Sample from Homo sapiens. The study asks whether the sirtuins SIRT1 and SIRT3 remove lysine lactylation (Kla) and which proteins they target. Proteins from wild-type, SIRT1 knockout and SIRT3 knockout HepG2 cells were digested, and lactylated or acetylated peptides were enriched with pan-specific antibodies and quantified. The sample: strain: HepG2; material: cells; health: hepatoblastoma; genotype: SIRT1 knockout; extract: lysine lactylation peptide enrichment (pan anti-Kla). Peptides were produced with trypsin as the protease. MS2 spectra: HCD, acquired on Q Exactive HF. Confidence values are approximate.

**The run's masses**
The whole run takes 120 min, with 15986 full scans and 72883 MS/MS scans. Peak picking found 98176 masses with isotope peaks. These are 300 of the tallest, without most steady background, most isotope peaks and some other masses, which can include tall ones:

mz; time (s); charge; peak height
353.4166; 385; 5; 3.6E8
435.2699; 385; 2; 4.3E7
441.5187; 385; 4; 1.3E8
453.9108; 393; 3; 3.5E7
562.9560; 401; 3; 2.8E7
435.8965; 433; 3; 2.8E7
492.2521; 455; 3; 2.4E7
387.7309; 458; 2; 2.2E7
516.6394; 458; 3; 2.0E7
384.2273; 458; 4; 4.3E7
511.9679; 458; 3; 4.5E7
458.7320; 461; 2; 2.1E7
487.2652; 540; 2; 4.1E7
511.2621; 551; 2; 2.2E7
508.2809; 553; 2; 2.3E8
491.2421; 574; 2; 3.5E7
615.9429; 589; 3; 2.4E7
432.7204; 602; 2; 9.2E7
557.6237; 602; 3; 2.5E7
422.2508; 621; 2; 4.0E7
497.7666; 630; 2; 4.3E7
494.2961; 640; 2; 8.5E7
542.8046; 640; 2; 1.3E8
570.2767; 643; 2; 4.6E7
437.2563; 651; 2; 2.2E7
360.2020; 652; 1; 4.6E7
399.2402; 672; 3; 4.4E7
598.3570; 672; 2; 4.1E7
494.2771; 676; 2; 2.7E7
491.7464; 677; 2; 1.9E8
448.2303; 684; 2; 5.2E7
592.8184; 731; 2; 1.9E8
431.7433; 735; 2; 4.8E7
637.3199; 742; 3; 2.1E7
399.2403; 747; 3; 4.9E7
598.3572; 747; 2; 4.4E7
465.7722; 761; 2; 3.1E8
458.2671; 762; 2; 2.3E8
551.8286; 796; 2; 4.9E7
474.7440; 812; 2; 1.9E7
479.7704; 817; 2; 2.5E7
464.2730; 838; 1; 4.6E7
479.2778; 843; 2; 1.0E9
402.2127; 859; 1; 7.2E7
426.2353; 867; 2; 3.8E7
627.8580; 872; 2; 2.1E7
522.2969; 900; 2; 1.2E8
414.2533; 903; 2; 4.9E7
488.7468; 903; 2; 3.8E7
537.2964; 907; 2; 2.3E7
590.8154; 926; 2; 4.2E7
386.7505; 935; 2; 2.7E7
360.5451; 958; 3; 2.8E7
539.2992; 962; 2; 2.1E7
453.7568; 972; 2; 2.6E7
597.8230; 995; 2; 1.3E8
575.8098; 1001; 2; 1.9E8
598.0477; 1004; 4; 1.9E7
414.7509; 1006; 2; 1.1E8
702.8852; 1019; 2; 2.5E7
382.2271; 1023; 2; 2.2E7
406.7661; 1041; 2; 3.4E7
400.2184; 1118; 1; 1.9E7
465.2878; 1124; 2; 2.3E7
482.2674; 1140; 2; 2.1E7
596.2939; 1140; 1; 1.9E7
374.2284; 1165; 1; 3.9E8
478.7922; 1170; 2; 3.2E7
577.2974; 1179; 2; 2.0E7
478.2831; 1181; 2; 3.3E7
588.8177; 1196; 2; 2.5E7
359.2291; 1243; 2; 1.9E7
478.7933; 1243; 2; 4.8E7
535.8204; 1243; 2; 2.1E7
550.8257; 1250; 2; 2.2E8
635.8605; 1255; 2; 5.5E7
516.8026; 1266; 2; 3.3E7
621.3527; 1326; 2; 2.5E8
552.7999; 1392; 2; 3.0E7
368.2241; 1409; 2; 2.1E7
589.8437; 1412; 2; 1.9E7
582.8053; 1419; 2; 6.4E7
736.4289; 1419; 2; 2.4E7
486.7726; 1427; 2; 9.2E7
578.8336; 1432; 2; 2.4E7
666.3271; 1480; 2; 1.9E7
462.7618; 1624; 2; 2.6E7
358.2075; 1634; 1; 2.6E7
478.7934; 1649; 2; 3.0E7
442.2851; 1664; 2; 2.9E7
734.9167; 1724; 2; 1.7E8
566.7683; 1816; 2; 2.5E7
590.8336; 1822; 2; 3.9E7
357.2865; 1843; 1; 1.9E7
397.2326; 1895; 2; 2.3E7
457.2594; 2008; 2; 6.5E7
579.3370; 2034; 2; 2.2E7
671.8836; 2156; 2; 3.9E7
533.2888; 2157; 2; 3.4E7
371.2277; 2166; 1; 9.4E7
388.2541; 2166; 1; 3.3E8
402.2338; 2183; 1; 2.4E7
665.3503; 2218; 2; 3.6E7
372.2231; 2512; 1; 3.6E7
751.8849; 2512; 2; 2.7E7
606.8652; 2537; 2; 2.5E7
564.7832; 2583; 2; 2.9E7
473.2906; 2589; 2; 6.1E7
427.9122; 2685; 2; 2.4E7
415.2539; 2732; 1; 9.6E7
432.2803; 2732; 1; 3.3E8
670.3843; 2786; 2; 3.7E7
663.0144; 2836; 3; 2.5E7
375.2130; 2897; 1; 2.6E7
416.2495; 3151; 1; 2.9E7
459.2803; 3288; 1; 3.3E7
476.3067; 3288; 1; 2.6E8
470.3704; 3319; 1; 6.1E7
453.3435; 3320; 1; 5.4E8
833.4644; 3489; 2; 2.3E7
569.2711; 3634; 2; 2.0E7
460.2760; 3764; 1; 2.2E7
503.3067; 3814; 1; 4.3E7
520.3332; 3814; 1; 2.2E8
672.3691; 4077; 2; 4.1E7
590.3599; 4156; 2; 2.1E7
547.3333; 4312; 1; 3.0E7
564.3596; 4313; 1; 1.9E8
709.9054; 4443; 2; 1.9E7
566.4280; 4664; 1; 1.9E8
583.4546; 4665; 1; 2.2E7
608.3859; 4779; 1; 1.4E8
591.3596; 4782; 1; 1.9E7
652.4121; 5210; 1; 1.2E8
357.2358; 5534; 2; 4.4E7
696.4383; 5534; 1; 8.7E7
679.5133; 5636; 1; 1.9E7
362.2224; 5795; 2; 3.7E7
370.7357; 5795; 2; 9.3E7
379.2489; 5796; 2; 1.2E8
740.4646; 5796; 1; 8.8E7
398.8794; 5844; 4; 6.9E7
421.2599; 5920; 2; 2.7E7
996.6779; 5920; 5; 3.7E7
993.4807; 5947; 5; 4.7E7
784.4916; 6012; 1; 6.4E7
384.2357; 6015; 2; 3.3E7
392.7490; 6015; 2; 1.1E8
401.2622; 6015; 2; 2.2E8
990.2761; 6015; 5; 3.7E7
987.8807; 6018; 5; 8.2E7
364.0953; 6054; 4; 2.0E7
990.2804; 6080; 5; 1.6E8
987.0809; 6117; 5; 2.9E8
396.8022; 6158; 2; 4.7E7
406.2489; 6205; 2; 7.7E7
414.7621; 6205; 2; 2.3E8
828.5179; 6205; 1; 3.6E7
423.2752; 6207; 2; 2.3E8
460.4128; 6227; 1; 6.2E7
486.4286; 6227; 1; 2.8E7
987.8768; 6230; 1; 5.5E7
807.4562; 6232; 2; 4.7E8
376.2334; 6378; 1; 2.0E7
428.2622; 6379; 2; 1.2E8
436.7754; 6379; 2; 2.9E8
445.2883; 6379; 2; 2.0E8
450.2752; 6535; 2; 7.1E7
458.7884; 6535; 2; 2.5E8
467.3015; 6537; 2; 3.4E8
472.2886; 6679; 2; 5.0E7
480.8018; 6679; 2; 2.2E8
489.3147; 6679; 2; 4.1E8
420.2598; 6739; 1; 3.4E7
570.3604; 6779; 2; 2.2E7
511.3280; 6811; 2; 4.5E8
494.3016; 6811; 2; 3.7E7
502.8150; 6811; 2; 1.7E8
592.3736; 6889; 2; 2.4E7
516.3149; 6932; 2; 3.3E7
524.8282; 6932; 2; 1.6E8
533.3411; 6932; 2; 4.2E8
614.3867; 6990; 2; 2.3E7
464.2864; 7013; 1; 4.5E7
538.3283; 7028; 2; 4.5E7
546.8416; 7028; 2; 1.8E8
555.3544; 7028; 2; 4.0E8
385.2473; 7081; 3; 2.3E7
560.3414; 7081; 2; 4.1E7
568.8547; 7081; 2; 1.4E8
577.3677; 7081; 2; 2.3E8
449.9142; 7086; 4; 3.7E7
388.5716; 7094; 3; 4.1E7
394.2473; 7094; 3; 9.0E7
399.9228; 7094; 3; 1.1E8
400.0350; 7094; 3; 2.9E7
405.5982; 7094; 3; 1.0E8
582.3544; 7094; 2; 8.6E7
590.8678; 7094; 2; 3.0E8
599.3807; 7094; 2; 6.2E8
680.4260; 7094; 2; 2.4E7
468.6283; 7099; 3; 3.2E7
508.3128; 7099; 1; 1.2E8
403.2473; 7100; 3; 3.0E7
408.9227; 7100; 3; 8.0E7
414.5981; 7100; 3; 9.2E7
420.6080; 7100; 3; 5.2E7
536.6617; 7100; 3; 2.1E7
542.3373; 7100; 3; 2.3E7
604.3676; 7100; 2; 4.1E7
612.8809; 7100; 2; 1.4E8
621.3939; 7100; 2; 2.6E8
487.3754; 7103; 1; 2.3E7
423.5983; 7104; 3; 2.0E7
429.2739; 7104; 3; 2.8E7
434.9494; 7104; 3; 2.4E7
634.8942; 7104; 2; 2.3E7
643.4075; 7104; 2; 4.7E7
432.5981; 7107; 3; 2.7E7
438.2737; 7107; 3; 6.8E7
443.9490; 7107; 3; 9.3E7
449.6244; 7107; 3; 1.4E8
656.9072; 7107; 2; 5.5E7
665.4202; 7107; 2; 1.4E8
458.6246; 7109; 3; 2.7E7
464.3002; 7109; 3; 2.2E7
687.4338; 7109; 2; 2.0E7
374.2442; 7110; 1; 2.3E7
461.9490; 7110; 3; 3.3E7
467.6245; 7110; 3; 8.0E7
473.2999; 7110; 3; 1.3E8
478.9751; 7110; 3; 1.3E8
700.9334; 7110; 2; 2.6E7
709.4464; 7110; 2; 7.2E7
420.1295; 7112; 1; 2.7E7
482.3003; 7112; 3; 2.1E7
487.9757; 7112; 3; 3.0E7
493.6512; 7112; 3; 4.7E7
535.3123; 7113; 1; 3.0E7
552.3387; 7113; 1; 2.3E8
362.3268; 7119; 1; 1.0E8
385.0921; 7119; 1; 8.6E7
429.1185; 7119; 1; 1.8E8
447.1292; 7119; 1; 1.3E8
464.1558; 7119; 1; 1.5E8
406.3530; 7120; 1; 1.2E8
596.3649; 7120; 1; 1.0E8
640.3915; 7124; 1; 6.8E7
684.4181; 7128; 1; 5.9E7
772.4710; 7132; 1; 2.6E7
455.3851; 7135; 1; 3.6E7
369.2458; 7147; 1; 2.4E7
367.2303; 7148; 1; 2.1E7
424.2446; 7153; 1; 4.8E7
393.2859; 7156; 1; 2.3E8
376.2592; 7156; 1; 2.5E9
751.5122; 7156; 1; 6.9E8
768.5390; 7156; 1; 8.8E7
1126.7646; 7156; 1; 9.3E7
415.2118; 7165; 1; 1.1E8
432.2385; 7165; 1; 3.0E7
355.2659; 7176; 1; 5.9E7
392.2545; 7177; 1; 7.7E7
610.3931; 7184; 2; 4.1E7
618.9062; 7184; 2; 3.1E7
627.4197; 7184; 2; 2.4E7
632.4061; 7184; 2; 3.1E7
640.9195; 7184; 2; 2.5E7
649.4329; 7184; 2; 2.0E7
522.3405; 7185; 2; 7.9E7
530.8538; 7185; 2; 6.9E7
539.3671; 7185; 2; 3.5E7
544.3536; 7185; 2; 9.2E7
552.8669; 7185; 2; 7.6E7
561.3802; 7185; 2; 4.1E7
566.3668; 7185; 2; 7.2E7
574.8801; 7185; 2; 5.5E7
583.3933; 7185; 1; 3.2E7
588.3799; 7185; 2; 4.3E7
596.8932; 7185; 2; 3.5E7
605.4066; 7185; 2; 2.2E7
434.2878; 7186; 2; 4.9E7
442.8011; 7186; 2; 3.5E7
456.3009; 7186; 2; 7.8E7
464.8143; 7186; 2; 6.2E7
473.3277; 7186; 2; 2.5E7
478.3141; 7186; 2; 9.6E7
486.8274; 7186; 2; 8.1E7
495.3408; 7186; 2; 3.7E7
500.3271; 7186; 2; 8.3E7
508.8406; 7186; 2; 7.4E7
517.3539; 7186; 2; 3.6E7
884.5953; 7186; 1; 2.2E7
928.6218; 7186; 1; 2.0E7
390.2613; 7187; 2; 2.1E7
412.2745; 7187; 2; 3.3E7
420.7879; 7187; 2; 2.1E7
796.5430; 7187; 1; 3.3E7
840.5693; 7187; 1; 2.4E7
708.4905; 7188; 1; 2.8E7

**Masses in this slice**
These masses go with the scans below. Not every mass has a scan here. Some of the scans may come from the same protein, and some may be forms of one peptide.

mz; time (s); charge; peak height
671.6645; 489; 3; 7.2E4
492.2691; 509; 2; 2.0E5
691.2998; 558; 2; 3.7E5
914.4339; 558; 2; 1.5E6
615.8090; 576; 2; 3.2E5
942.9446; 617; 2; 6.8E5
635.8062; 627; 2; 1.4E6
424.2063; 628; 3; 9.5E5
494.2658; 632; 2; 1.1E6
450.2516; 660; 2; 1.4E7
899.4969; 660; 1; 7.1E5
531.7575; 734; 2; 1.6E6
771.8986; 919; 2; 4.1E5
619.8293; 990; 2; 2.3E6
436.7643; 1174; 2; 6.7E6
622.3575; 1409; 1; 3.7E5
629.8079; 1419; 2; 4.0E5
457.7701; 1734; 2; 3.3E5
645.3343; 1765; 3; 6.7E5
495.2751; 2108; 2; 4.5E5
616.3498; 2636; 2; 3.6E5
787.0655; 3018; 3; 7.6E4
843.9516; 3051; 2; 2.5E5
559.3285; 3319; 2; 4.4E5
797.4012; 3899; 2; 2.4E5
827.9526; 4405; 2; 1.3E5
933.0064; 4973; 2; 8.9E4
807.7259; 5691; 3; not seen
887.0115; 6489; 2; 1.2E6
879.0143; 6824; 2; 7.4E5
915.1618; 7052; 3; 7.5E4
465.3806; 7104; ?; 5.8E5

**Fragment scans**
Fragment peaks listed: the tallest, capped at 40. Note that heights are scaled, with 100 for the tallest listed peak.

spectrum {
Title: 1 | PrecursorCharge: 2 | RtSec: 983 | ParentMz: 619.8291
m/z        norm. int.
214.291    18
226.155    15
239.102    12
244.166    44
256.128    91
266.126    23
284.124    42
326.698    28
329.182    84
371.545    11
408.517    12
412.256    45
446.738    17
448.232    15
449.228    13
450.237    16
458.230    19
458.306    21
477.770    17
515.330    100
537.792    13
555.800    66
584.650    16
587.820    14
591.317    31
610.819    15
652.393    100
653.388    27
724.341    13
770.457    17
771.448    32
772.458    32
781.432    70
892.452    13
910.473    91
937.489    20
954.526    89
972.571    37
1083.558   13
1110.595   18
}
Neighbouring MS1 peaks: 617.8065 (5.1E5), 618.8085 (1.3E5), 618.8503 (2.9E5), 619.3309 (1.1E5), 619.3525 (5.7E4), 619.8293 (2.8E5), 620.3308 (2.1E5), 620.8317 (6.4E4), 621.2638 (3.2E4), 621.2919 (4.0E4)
Possible identities:
1) GAK(+72.02)EEHGGLIR [0.75]
Protein: Splicing factor U2AF 65 kDa subunit (U2AF2, P26368), if the peptide is right
Ion assignments:
y6^2	326.698
b3	329.182
y8-18^2	446.738
y4	458.306
y5	515.330
y9^2	555.800
y10^2	591.317
prec-18^2	610.819
y6	652.393
y7	781.432
y8	910.473
y9	1110.595

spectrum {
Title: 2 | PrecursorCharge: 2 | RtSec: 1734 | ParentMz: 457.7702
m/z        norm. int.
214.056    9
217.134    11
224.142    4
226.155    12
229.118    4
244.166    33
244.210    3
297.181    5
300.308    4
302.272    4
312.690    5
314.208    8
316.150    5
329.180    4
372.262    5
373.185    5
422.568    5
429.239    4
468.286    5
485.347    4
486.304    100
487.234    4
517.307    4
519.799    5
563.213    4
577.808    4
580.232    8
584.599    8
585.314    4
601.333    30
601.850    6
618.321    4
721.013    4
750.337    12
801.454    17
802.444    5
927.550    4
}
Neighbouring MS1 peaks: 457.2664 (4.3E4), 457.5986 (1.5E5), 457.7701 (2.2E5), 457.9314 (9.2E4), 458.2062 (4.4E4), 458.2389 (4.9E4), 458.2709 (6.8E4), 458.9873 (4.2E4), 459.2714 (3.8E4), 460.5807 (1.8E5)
Possible identities:
1) LK(+72.02)DPTLR [0.90]
Protein: Nuclear RNA export factor 1 (NXF1, Q9UBU9)
Ion assignments:
b2-17	297.181
b2	314.208
int(K(+72.02)D)	316.150
b3	429.239
y4-18	468.286
y4	486.304
y5	601.333
y6	801.454

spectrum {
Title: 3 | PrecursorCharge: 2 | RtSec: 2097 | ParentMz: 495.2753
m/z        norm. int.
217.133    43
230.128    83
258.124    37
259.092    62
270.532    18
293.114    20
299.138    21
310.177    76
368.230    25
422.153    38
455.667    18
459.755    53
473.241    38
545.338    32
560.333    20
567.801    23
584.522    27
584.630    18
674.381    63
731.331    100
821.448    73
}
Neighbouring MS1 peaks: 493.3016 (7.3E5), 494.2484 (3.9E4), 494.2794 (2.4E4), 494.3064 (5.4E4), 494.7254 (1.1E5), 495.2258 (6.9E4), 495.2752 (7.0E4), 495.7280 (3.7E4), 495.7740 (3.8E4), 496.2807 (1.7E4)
Possible identities:
1) APFEAVK(+72.02)R [0.85]
Protein: Lysine-specific demethylase 3B (KDM3B, Q7LBC6)
Ion assignments:
y7^2	459.755
y4	545.338
y5	674.381
y6	821.448

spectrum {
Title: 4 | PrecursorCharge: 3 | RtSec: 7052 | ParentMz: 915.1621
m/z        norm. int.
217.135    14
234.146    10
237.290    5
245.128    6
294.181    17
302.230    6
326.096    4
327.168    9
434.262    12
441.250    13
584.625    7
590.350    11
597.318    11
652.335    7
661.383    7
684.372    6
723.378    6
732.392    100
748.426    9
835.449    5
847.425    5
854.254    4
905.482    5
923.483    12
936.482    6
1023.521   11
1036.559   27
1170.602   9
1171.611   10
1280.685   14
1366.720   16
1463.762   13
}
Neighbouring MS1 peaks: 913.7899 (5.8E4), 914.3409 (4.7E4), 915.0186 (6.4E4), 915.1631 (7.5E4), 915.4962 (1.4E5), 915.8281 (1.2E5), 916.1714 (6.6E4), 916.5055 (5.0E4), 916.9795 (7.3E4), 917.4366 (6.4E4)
Possible identities:
1) LPQTPLDTGIPFPPVFSTSSAGVK(+72.02)SK [0.90]
Protein: Lysine-specific demethylase 3B (KDM3B, Q7LBC6)
Ion assignments:
int(PF-28)	217.135
y2	234.146
int(PF)	245.128
int(PPV)	294.181
int(PQT)	327.168
y3	434.262
int(FPPV)	441.250
y5	590.350
y6	661.383
y14-18^2	723.378
y14^2	732.392
y7	748.426
y8	835.449
b9-18	905.482
b9	923.483
y9	936.482
y10	1023.521
b10	1036.559
y11	1170.602
y11+i	1171.611
b12	1280.685
y13	1366.720
y14	1463.762

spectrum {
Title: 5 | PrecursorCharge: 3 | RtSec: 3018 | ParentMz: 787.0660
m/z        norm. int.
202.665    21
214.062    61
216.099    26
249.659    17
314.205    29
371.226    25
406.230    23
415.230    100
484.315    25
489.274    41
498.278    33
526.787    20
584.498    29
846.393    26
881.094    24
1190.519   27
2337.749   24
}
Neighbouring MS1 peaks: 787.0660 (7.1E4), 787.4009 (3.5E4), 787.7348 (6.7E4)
Possible identities:
1) IK(+72.02)GIQQATTGVSQETSENPGNK [0.40]
Protein: Glucocorticoid receptor (NR3C1, P04150), if the peptide is right
Ion assignments:
b2	314.205
b3	371.226
b7^2	406.230
y4	415.230
b4	484.315
b9-18^2	498.278
b10-18^2	526.787
y8	846.393
y11	1190.519

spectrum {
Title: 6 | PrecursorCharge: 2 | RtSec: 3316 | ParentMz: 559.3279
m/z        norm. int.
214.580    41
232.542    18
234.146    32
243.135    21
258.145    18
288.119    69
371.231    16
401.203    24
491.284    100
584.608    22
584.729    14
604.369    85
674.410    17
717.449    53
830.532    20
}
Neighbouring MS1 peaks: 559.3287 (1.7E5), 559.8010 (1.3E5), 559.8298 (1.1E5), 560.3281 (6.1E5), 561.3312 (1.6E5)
Possible identities:
1) SAELLLGK(+72.02)SK [0.85]
Protein: Lysine-specific demethylase 3B (KDM3B, Q7LBC6)
Ion assignments:
y2	234.146
int(EL)	243.135
int(GK(+72.02))	258.145
b3	288.119
int(LGK(+72.02))	371.231
b4	401.203
y4	491.284
y5	604.369
y6	717.449
y7	830.532

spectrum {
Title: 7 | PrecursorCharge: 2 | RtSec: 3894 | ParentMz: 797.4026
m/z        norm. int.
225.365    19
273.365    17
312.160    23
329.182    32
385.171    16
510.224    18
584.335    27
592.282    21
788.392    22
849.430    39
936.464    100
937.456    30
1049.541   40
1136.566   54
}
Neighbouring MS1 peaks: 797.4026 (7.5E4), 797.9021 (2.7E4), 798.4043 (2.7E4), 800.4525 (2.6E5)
Possible identities:
1) QSLESLSSGLC(+57.02)K(+72.02)GR [0.40]
Protein: Lysine-specific demethylase 3B (KDM3B, Q7LBC6), if the peptide is right
Ion assignments:
b3-17	312.160
b3	329.182
y4	592.282
prec-18^2	788.392
y7	849.430
y8	936.464
y9	1049.541
y10	1136.566

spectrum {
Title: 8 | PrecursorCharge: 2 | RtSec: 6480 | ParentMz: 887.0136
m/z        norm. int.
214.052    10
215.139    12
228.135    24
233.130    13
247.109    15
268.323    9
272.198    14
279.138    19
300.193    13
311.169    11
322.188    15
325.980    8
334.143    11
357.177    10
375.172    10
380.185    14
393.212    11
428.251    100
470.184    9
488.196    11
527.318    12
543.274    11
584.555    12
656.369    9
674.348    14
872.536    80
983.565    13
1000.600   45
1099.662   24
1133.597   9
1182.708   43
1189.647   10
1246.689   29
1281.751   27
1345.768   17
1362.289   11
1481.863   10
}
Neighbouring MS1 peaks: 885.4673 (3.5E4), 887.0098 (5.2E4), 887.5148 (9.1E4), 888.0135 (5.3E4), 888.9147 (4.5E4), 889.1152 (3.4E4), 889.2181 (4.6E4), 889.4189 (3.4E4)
Possible identities:
1) VQK(+72.02)VM(+15.99)VQPINLIFR [0.75]
Protein: Small nuclear ribonucleoprotein E (SNRPE, P62304), if the peptide is right
Ion assignments:
b2	228.135
int(VM(+15.99))	247.109
int(K(+72.02)V-28)	272.198
int(K(+72.02)V)	300.193
y2	322.188
int(M(+15.99)VQ)	375.172
b3	428.251
b4	527.318
b5	674.348
y7	872.536
y8-17	983.565
y8	1000.600
y9	1099.662
y10-64	1182.708
y10	1246.689
y11	1345.768

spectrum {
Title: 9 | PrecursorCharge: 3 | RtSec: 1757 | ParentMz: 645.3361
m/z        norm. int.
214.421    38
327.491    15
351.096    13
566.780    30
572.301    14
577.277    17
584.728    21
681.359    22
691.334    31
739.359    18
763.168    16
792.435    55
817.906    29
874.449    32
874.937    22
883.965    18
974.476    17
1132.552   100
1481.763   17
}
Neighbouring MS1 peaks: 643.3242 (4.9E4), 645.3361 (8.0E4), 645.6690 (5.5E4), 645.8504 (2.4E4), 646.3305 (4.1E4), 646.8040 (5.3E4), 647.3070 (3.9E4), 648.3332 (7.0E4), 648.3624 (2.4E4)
Possible identities:
1) SVLGTDTKPGSK(+72.02)AGSSVDR [0.25]
Protein: Lysine-specific demethylase 3B (KDM3B, Q7LBC6), if the peptide is right
Ion assignments:
y11^2	566.780
y13^2	681.359
y7	691.334
y16^2	817.906
y17^2	874.449
y11	1132.552

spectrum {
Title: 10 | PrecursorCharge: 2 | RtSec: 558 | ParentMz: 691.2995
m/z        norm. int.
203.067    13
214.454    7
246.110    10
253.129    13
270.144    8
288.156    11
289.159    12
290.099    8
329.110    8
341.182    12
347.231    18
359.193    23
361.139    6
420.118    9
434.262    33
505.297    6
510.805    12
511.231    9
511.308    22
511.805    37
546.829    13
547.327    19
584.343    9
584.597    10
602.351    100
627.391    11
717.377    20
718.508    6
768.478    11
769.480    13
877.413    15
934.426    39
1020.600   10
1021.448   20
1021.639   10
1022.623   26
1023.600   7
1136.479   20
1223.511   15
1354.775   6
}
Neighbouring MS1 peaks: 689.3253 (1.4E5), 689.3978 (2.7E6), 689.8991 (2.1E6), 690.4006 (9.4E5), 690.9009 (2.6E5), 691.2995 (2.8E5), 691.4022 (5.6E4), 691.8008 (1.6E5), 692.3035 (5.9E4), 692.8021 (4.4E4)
Possible identities:
1) SASDSGC(+57.02)DPASK(+72.02)K [0.85]
Protein: Lysine-specific demethylase 3B (KDM3B, Q7LBC6)
Ion assignments:
int(SD)	203.067
b3	246.110
int(SK(+72.02)-18)	270.144
int(SK(+72.02))	288.156
int(SDS)	290.099
y2	347.231
y6^2	359.193
b4	361.139
int(DSGC(+57.02))	420.118
y3	434.262
y4	505.297
y9^2	511.231
y5-18	584.343
y5	602.351
y6	717.377
y7	877.413
y8	934.426
y9	1021.448
y10	1136.479
y11	1223.511

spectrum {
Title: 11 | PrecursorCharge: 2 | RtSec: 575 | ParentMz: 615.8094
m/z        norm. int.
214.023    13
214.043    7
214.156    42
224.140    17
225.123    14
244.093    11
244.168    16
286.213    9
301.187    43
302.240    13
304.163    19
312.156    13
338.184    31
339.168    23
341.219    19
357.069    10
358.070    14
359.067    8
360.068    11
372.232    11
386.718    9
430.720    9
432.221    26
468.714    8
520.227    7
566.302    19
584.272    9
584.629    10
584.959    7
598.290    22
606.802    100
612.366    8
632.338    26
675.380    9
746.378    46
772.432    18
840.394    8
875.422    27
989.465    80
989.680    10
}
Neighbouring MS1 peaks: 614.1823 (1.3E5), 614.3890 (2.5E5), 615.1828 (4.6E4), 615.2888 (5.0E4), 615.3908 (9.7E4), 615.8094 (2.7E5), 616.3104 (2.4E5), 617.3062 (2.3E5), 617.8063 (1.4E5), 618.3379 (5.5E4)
Possible identities:
1) QLNENK(+72.02)QER [0.90]
Protein: Splicing factor U2AF 65 kDa subunit (U2AF2, P26368)
Ion assignments:
a2	214.156
b2-18	224.140
b2-17	225.123
int(NE)	244.093
y2	304.163
b3-18	338.184
b3-17	339.168
y3	432.221
prec-18^2	606.802
y4	632.338
y5	746.378
y6	875.422
y7	989.465

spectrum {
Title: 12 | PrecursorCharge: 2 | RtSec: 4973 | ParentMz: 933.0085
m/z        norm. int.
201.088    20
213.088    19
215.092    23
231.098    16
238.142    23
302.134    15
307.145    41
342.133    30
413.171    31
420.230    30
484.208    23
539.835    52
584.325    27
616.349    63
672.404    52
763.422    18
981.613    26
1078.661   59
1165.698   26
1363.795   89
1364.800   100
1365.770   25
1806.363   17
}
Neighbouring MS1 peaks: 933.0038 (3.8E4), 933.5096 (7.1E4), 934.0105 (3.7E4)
Possible identities:
1) ETEAAPTSPPIVPLK(+72.02)SR [0.40]
Protein: KAT8 regulatory NSL complex subunit 1 (KANSL1, Q7Z3B3), if the peptide is right
Ion assignments:
int(EA)	201.088
b2-18	213.088
b2	231.098
int(TEA)	302.134
b3-18	342.133
b4-18	413.171
b5-18	484.208
y9^2	539.835
y5	672.404
y8	981.613
y9	1078.661
y10	1165.698
y12	1363.795
y12+i	1364.800

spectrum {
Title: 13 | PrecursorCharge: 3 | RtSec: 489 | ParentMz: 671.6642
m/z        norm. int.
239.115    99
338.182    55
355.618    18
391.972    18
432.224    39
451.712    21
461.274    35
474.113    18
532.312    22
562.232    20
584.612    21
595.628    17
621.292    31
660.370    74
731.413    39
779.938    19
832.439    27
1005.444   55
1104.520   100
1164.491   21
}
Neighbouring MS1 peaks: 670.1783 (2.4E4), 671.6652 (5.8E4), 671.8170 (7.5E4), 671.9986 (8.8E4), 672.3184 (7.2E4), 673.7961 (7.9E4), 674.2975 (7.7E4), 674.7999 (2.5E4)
Possible identities:
1) KEGTGSTATSSSSTAGAAGK(+72.02)GK [0.35]
Protein: Eukaryotic translation initiation factor 3 subunit H (EIF3H, O15372), if the peptide is right
Ion assignments:
b10-18^2	451.712
y4	461.274
y5	532.312
y7	660.370
y8	731.413

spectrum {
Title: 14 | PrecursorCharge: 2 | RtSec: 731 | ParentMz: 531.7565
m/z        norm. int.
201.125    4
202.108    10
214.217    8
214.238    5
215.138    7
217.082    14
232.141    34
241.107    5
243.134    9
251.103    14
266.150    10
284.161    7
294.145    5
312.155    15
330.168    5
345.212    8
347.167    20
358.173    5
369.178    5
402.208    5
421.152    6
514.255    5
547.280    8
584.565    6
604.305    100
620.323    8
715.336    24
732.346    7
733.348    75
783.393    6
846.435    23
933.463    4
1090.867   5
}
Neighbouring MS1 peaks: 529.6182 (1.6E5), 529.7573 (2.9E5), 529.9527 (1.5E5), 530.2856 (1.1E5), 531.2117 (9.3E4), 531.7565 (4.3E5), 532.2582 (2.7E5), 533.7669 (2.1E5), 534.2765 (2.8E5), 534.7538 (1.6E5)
Possible identities:
1) ESIEGK(+72.02)DGR [0.90]
Protein: Lysine-specific demethylase 3B (KDM3B, Q7LBC6)
Ion assignments:
int(SI)	201.125
int(IE-28)	215.138
b2	217.082
y2	232.141
int(IE)	243.134
y5-17^2	294.145
b3-18	312.155
b3	330.168
y3	347.167
y6-18^2	358.173
y4	547.280
y5	604.305
y6-18	715.336
y6	733.348
y7	846.435
y8	933.463

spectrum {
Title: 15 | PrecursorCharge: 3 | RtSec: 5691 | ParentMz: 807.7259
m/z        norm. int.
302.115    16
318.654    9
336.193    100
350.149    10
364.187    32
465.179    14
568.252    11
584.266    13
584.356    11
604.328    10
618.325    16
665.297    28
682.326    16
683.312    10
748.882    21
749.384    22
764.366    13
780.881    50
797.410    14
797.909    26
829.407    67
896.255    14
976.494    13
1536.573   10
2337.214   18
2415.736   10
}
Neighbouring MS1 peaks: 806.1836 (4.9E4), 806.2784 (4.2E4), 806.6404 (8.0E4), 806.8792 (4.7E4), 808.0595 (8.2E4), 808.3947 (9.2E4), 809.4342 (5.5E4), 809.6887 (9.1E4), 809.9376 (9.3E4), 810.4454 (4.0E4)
Possible identities:
1) K(+72.02)YWDVPPPGFEHITPM(+15.99)QYK [0.40]
Protein: Splicing factor U2AF 65 kDa subunit (U2AF2, P26368), if the peptide is right
Ion assignments:
int(WD)	302.115
a2	336.193
int(YW)	350.149
b2	364.187
int(YWD)	465.179
y4-17	568.252
y5-64	618.325
b4	665.297
y5	682.326
y13-64^2	748.882
y13-64^2+i	749.384
b5	764.366
y13^2	780.881
y14-64^2	797.410
y14-64^2+i	797.909
y14^2	829.407

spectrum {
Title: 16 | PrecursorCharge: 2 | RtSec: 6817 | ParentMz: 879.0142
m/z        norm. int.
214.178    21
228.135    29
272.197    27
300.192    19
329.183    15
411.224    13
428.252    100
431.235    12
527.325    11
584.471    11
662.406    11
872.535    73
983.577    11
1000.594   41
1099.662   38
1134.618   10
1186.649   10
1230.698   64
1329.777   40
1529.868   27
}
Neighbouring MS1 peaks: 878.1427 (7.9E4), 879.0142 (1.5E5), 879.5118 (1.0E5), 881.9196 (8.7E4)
Possible identities:
1) VQK(+72.02)VMVQPINLIFR [0.75]
Protein: Small nuclear ribonucleoprotein E (SNRPE, P62304), if the peptide is right
Ion assignments:
b2	228.135
int(K(+72.02)V-28)	272.197
int(K(+72.02)V)	300.192
int(QK(+72.02))	329.183
b3-17	411.224
b3	428.252
int(K(+72.02)VM)	431.235
b4	527.325
y5	662.406
y7	872.535
y8-17	983.577
y8	1000.594
y9	1099.662
y10	1230.698
y11	1329.777
y12	1529.868

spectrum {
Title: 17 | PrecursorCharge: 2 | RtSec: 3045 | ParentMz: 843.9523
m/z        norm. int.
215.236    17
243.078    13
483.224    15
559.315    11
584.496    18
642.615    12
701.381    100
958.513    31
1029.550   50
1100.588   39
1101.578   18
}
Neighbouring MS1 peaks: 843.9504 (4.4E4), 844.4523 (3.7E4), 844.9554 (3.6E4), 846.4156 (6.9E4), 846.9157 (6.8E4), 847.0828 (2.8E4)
Possible identities:
1) ISDTGLAAGTVPEK(+72.02)QK [0.35]
Protein: Lysine-specific demethylase 3B (KDM3B, Q7LBC6), if the peptide is right
Ion assignments:
y5	701.381
y8	958.513
y9	1029.550
y10	1100.588

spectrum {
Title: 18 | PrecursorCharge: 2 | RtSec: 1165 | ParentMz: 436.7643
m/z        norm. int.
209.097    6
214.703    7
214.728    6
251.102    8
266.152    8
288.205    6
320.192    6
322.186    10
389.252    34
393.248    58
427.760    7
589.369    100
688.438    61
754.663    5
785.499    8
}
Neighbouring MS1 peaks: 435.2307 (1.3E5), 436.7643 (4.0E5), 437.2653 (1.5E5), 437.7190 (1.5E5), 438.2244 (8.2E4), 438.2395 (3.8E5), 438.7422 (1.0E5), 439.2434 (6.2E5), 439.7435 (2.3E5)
Possible identities:
1) SPVK(+72.02)TIR [0.75]
Protein: Casein kinase II subunit beta (CSNK2B, P67870), if the peptide is right
Ion assignments:
b3-18	266.152
y2	288.205
y3	389.252
y6^2	393.248
prec-18^2	427.760
y4	589.369
y5	688.438

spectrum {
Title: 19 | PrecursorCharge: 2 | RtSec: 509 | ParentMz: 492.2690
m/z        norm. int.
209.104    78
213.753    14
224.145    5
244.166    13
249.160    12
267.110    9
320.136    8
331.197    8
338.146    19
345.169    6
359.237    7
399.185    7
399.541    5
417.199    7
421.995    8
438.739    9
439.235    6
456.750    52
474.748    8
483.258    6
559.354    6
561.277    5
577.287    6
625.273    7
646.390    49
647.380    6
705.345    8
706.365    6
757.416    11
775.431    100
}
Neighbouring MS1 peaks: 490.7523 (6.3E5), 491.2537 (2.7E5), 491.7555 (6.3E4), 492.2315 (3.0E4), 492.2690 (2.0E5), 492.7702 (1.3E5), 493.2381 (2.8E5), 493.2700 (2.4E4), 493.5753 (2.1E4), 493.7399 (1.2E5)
Possible identities:
1) AHESK(+72.02)LAR [0.90]
Protein: Lysine-specific demethylase 3B (KDM3B, Q7LBC6)
Ion assignments:
b2	209.104
int(HE)	267.110
b3-18	320.136
b3	338.146
y3	359.237
int(ESK(+72.02)-18)	399.185
int(ESK(+72.02))	417.199
y7^2	456.750
prec-18^2	483.258
y4	559.354
y5	646.390
y6-18	757.416
y6	775.431

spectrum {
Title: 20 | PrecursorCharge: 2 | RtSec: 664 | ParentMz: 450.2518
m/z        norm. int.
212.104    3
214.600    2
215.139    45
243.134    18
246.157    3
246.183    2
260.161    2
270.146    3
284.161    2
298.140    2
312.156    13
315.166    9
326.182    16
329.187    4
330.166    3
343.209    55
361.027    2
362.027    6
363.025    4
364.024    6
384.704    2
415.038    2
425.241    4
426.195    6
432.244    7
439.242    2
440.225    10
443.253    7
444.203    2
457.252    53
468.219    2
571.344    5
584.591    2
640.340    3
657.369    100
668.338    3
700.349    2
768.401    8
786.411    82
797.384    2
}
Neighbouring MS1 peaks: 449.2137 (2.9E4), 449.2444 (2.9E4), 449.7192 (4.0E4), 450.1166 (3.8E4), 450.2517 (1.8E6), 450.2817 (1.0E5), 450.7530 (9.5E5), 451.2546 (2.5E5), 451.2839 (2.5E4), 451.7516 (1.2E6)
Possible identities:
1) IEK(+72.02)NPAR [0.90]
Protein: Paraspeckle component 1 (PSPC1, Q8WXF1)
Ion assignments:
int(NP)	212.104
a2	215.139
b2	243.134
y2	246.157
b4-18^2	270.146
int(EK(+72.02)-18)	312.156
int(K(+72.02)N)	315.166
y3-17	326.182
y5^2	329.187
int(EK(+72.02))	330.166
y3	343.209
y6-18^2	384.704
b3-18	425.241
y4-18	439.242
y4-17	440.225
b3	443.253
y4	457.252
y5-17	640.340
y5	657.369
y6-18	768.401
y6	786.411

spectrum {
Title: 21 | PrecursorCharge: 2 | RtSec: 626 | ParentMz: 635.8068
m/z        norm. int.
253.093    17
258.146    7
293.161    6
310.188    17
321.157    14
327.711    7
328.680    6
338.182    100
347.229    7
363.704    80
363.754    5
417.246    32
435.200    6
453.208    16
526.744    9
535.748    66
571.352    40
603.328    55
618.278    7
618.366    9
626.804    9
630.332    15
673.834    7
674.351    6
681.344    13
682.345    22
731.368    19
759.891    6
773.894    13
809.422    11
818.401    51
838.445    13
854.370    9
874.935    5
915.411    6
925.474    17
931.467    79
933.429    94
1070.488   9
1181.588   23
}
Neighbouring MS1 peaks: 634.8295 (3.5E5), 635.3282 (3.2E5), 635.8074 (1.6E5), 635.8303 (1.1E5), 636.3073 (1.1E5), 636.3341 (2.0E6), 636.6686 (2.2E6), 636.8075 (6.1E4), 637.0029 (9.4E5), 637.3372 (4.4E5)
Possible identities:
1) K(+72.02)HDSGAADLER [0.75]
Protein: Huntingtin-interacting protein K (HYPK, Q9NX55), if the peptide is right
Ion assignments:
int(HD)	253.093
a2	310.188
b2-17	321.157
b2	338.182
y3	417.246
b3-18	435.200
b3	453.208
y10-18^2	526.744
y10^2	535.748
prec-18^2	626.804
y6	674.351
y7	731.368
y8	818.401
b8	854.370
y9-18	915.411
y9	933.429
y10	1070.488

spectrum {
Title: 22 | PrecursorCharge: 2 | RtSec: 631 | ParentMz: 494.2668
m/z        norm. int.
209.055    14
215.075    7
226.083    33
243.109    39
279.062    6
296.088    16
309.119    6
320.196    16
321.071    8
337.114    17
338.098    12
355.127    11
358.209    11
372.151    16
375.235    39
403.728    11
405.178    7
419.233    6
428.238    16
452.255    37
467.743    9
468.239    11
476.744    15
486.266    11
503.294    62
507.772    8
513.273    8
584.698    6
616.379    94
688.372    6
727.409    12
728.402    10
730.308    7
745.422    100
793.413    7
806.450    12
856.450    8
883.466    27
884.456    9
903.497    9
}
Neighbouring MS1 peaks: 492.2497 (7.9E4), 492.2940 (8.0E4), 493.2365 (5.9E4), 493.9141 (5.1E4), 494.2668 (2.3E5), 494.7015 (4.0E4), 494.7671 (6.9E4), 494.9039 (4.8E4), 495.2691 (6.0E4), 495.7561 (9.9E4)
Possible identities:
1) NQELQK(+72.02)R [0.90]
Protein: Paraspeckle component 1 (PSPC1, Q8WXF1)
Ion assignments:
b2-17	226.083
b2	243.109
b3-17	355.127
y2-17	358.209
b3	372.151
y2	375.235
y6-18^2	428.238
y3-17	486.266
y3	503.294
y4	616.379
y5-18	727.409
y5	745.422
y6-17	856.450

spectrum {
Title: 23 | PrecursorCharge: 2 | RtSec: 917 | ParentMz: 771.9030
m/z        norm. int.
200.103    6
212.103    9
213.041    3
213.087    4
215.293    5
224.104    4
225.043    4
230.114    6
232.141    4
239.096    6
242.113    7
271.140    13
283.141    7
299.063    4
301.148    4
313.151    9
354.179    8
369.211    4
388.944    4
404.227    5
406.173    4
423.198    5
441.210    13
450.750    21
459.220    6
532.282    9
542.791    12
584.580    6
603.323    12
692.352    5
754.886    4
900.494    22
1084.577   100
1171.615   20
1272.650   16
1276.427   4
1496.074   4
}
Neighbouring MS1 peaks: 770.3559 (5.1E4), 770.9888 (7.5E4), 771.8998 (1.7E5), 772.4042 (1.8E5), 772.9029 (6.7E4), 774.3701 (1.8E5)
Possible identities:
1) AAQTSPSPK(+72.02)AGAATGR [0.90]
Protein: ATP synthase F(1) complex subunit beta, mitochondrial (ATP5F1B, P06576)
Ion assignments:
int(AQ)	200.103
int(QT-18)	212.103
int(QT)	230.114
y2	232.141
b3	271.140
b4-18	354.179
int(PK(+72.02)A)	369.211
y4	404.227
b5-18	441.210
y9^2	450.750
b5	459.220
y6	532.282
y11^2	542.791
y7	603.323
y14-17^2	692.352
y9	900.494
y11	1084.577
y12	1171.615
y13	1272.650

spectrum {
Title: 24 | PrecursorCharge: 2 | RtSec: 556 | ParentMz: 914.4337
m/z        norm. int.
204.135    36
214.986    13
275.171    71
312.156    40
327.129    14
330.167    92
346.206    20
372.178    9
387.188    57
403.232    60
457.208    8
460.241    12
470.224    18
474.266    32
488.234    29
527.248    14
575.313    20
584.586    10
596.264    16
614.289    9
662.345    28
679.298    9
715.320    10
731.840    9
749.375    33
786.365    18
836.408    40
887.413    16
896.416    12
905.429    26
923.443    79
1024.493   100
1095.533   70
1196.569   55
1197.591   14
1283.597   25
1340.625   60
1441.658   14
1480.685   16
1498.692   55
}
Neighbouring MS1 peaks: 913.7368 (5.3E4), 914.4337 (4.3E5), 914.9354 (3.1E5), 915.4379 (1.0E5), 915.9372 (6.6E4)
Possible identities:
1) K(+72.02)EGTGSTATSSSSTAGAAGK [0.65]
2) EK(+72.02)GTGSTATSSSSTAGAAGK [0.10]
These differ by one swap of neighbours.
Protein: Eukaryotic translation initiation factor 3 subunit H (EIF3H, O15372), if the peptide is right
Ion assignments for the leading candidate:
y2	204.135
y3	275.171
b2-18	312.156
b2	330.167
y4	346.206
b3	387.188
y5	403.232
a4	460.241
b4-18	470.224
y6	474.266
b4	488.234
b5-18	527.248
y7	575.313
y8	662.345
b7-18	715.320
y9	749.375
b8-18	786.365
y10	836.408
b9-18	887.413
b9	905.429
y11	923.443
y12	1024.493
y13	1095.533
y14	1196.569
y15	1283.597
y16	1340.625
y17	1441.658
y18-18	1480.685
y18	1498.692

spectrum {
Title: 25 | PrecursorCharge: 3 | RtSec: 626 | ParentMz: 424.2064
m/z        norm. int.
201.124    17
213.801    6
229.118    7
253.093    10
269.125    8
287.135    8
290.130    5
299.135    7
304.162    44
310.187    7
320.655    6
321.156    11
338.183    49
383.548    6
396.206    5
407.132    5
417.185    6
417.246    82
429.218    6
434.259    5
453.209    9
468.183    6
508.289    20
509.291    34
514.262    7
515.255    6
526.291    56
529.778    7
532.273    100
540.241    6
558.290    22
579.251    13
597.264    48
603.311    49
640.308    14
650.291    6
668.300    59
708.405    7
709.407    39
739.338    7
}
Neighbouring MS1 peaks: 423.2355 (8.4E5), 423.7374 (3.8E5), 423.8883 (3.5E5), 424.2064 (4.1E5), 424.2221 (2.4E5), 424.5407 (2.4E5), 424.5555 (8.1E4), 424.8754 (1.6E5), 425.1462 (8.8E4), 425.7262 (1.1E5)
Possible identities:
1) K(+72.02)HDSGAADLER [0.75]
Protein: Huntingtin-interacting protein K (HYPK, Q9NX55), if the peptide is right
Ion assignments:
int(DL-28)	201.124
int(DL)	229.118
int(HD)	253.093
y2-17	287.135
b5-18^2	290.130
b5^2	299.135
y2	304.162
a2	310.187
b2-17	321.156
b2	338.183
y3	417.246
b3	453.209
y4-18	514.262
y4	532.273
b4	540.241
b5-18	579.251
b5	597.264
y5	603.311
a6	640.308
b6-18	650.291
b6	668.300
b7	739.338

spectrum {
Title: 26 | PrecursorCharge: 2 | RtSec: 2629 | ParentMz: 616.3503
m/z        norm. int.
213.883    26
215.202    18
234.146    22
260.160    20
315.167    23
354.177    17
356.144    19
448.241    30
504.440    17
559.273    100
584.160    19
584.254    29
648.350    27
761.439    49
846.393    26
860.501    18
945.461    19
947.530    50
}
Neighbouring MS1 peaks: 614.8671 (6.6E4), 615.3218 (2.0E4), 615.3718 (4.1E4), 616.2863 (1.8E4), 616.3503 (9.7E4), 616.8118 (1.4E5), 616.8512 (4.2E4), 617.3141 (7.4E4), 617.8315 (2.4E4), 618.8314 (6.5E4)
Possible identities:
1) VGQSVLK(+72.02)DVSK [0.90]
Protein: Lysine-specific demethylase 3B (KDM3B, Q7LBC6)
Ion assignments:
y2	234.146
int(QSV)	315.167
b4-18	354.177
y4	448.241
y5	648.350
y6	761.439
y7	860.501
y8	947.530

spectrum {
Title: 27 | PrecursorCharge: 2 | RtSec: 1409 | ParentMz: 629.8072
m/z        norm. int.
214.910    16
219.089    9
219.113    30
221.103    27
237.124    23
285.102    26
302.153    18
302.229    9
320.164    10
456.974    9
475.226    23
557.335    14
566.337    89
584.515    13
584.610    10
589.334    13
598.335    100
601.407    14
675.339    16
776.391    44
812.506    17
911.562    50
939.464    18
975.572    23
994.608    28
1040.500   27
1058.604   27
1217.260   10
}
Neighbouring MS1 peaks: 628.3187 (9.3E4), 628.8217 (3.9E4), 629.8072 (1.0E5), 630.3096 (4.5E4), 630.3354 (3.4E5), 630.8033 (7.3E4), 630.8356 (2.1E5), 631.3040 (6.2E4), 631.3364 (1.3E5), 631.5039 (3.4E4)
Possible identities:
1) FATYTK(+72.02)ENGR [0.90]
Protein: Lysine-specific demethylase 3B (KDM3B, Q7LBC6)
Ion assignments:
b2	219.113
b3-18	302.153
b3	320.164
y4	475.226
y5	675.339
y6	776.391
y7	939.464
y8	1040.500

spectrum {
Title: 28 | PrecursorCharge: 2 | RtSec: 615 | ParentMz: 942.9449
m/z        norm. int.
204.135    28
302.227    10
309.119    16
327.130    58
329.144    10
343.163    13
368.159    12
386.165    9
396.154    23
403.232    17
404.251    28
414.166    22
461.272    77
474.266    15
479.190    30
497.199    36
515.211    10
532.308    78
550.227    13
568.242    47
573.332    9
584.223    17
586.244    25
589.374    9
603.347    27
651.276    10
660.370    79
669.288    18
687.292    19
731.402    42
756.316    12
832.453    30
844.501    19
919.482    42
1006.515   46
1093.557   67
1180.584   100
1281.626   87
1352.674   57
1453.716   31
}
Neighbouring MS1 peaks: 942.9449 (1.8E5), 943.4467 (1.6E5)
Possible identities:
1) EGTGSTATSSSSTAGAAGK(+72.02)GK [0.75]
Protein: Eukaryotic translation initiation factor 3 subunit H (EIF3H, O15372), if the peptide is right
Ion assignments:
y2	204.135
b4-18	327.130
y3	404.251
b5-18	414.166
y4	461.272
b6-18	515.211
y5	532.308
b7-18	586.244
y6	603.347
y7	660.370
b8-18	687.292
y8	731.402
y9	832.453
y10	919.482
y11	1006.515
y12	1093.557
y13	1180.584
y14	1281.626
y15	1352.674
y16	1453.716

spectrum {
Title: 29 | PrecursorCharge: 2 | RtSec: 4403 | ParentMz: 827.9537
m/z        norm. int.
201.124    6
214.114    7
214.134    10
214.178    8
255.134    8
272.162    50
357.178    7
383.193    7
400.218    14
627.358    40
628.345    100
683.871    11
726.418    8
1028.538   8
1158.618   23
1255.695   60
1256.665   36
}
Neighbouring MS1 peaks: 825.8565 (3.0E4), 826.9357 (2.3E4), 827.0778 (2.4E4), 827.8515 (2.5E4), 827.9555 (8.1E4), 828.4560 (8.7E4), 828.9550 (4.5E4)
Possible identities:
1) AK(+72.02)QPPSTFVPQINR [0.30]
Protein: Lysine-specific demethylase 3B (KDM3B, Q7LBC6), if the peptide is right
Ion assignments:
b2-17	255.134
b2	272.162
b3-17	383.193
b3	400.218
y5	627.358
y11^2	628.345
b12^2	683.871
y6	726.418
b9	1028.538
y10	1158.618
y11	1255.695

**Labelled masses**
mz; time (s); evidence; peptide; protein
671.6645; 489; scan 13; KEGTGSTATSSSSTAGAAGK(+72.02)GK (only a guess); EIF3H, if the peptide is right
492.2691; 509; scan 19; AHESK(+72.02)LAR; KDM3B
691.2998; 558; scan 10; SASDSGC(+57.02)DPASK(+72.02)K; KDM3B
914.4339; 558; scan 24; K(+72.02)EGTGSTATSSSSTAGAAGK (uncertain); EIF3H, if the peptide is right
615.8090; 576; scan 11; QLNENK(+72.02)QER; U2AF2
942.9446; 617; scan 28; EGTGSTATSSSSTAGAAGK(+72.02)GK (uncertain); EIF3H, if the peptide is right
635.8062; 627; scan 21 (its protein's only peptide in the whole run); K(+72.02)HDSGAADLER (uncertain); HYPK, if the peptide is right (rests on one peptide)
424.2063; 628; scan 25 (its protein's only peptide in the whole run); K(+72.02)HDSGAADLER (uncertain); HYPK, if the peptide is right (rests on one peptide)
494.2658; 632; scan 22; NQELQK(+72.02)R; PSPC1
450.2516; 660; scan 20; IEK(+72.02)NPAR; PSPC1
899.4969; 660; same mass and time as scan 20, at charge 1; IEK(+72.02)NPAR; PSPC1
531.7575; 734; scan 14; ESIEGK(+72.02)DGR; KDM3B
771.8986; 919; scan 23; AAQTSPSPK(+72.02)AGAATGR; ATP5F1B
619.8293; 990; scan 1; GAK(+72.02)EEHGGLIR (uncertain); U2AF2, if the peptide is right
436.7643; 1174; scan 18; SPVK(+72.02)TIR (uncertain); CSNK2B, if the peptide is right
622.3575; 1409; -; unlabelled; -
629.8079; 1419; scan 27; FATYTK(+72.02)ENGR; KDM3B
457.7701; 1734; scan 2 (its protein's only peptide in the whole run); LK(+72.02)DPTLR; NXF1 (rests on one peptide)
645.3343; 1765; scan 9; SVLGTDTKPGSK(+72.02)AGSSVDR (only a guess); KDM3B, if the peptide is right
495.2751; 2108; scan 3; APFEAVK(+72.02)R; KDM3B
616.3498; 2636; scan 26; VGQSVLK(+72.02)DVSK; KDM3B
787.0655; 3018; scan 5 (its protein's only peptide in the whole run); IK(+72.02)GIQQATTGVSQETSENPGNK (only a guess); NR3C1, if the peptide is right (rests on one peptide)
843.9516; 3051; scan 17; ISDTGLAAGTVPEK(+72.02)QK (only a guess); KDM3B, if the peptide is right
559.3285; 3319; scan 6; SAELLLGK(+72.02)SK; KDM3B
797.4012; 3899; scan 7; QSLESLSSGLC(+57.02)K(+72.02)GR (only a guess); KDM3B, if the peptide is right
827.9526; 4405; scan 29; AK(+72.02)QPPSTFVPQINR (only a guess); KDM3B, if the peptide is right
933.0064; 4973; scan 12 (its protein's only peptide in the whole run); ETEAAPTSPPIVPLK(+72.02)SR (only a guess); KANSL1, if the peptide is right (rests on one peptide)
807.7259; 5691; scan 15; K(+72.02)YWDVPPPGFEHITPM(+15.99)QYK (only a guess); U2AF2, if the peptide is right
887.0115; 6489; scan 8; VQK(+72.02)VM(+15.99)VQPINLIFR (uncertain); SNRPE, if the peptide is right
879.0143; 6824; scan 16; VQK(+72.02)VMVQPINLIFR (uncertain); SNRPE, if the peptide is right
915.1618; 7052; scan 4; LPQTPLDTGIPFPPVFSTSSAGVK(+72.02)SK; KDM3B
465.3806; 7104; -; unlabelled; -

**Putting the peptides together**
- Scans 3, 4, 6, 10, 14, 19, 26 and 27: 8 peptides of Lysine-specific demethylase 3B (KDM3B, Q7LBC6). These scans cover residues 277-285, 289-301, 356-365, 789-796, 852-861, 877-887, 1304-1329 and 1753-1760 of its 1761 residues. Scans 7, 9, 17 and 29 may belong here too.
- Scans 20 and 22: 2 peptides of Paraspeckle component 1 (PSPC1, Q8WXF1). These scans cover residues 12-18 and 339-345 of its 523 residues.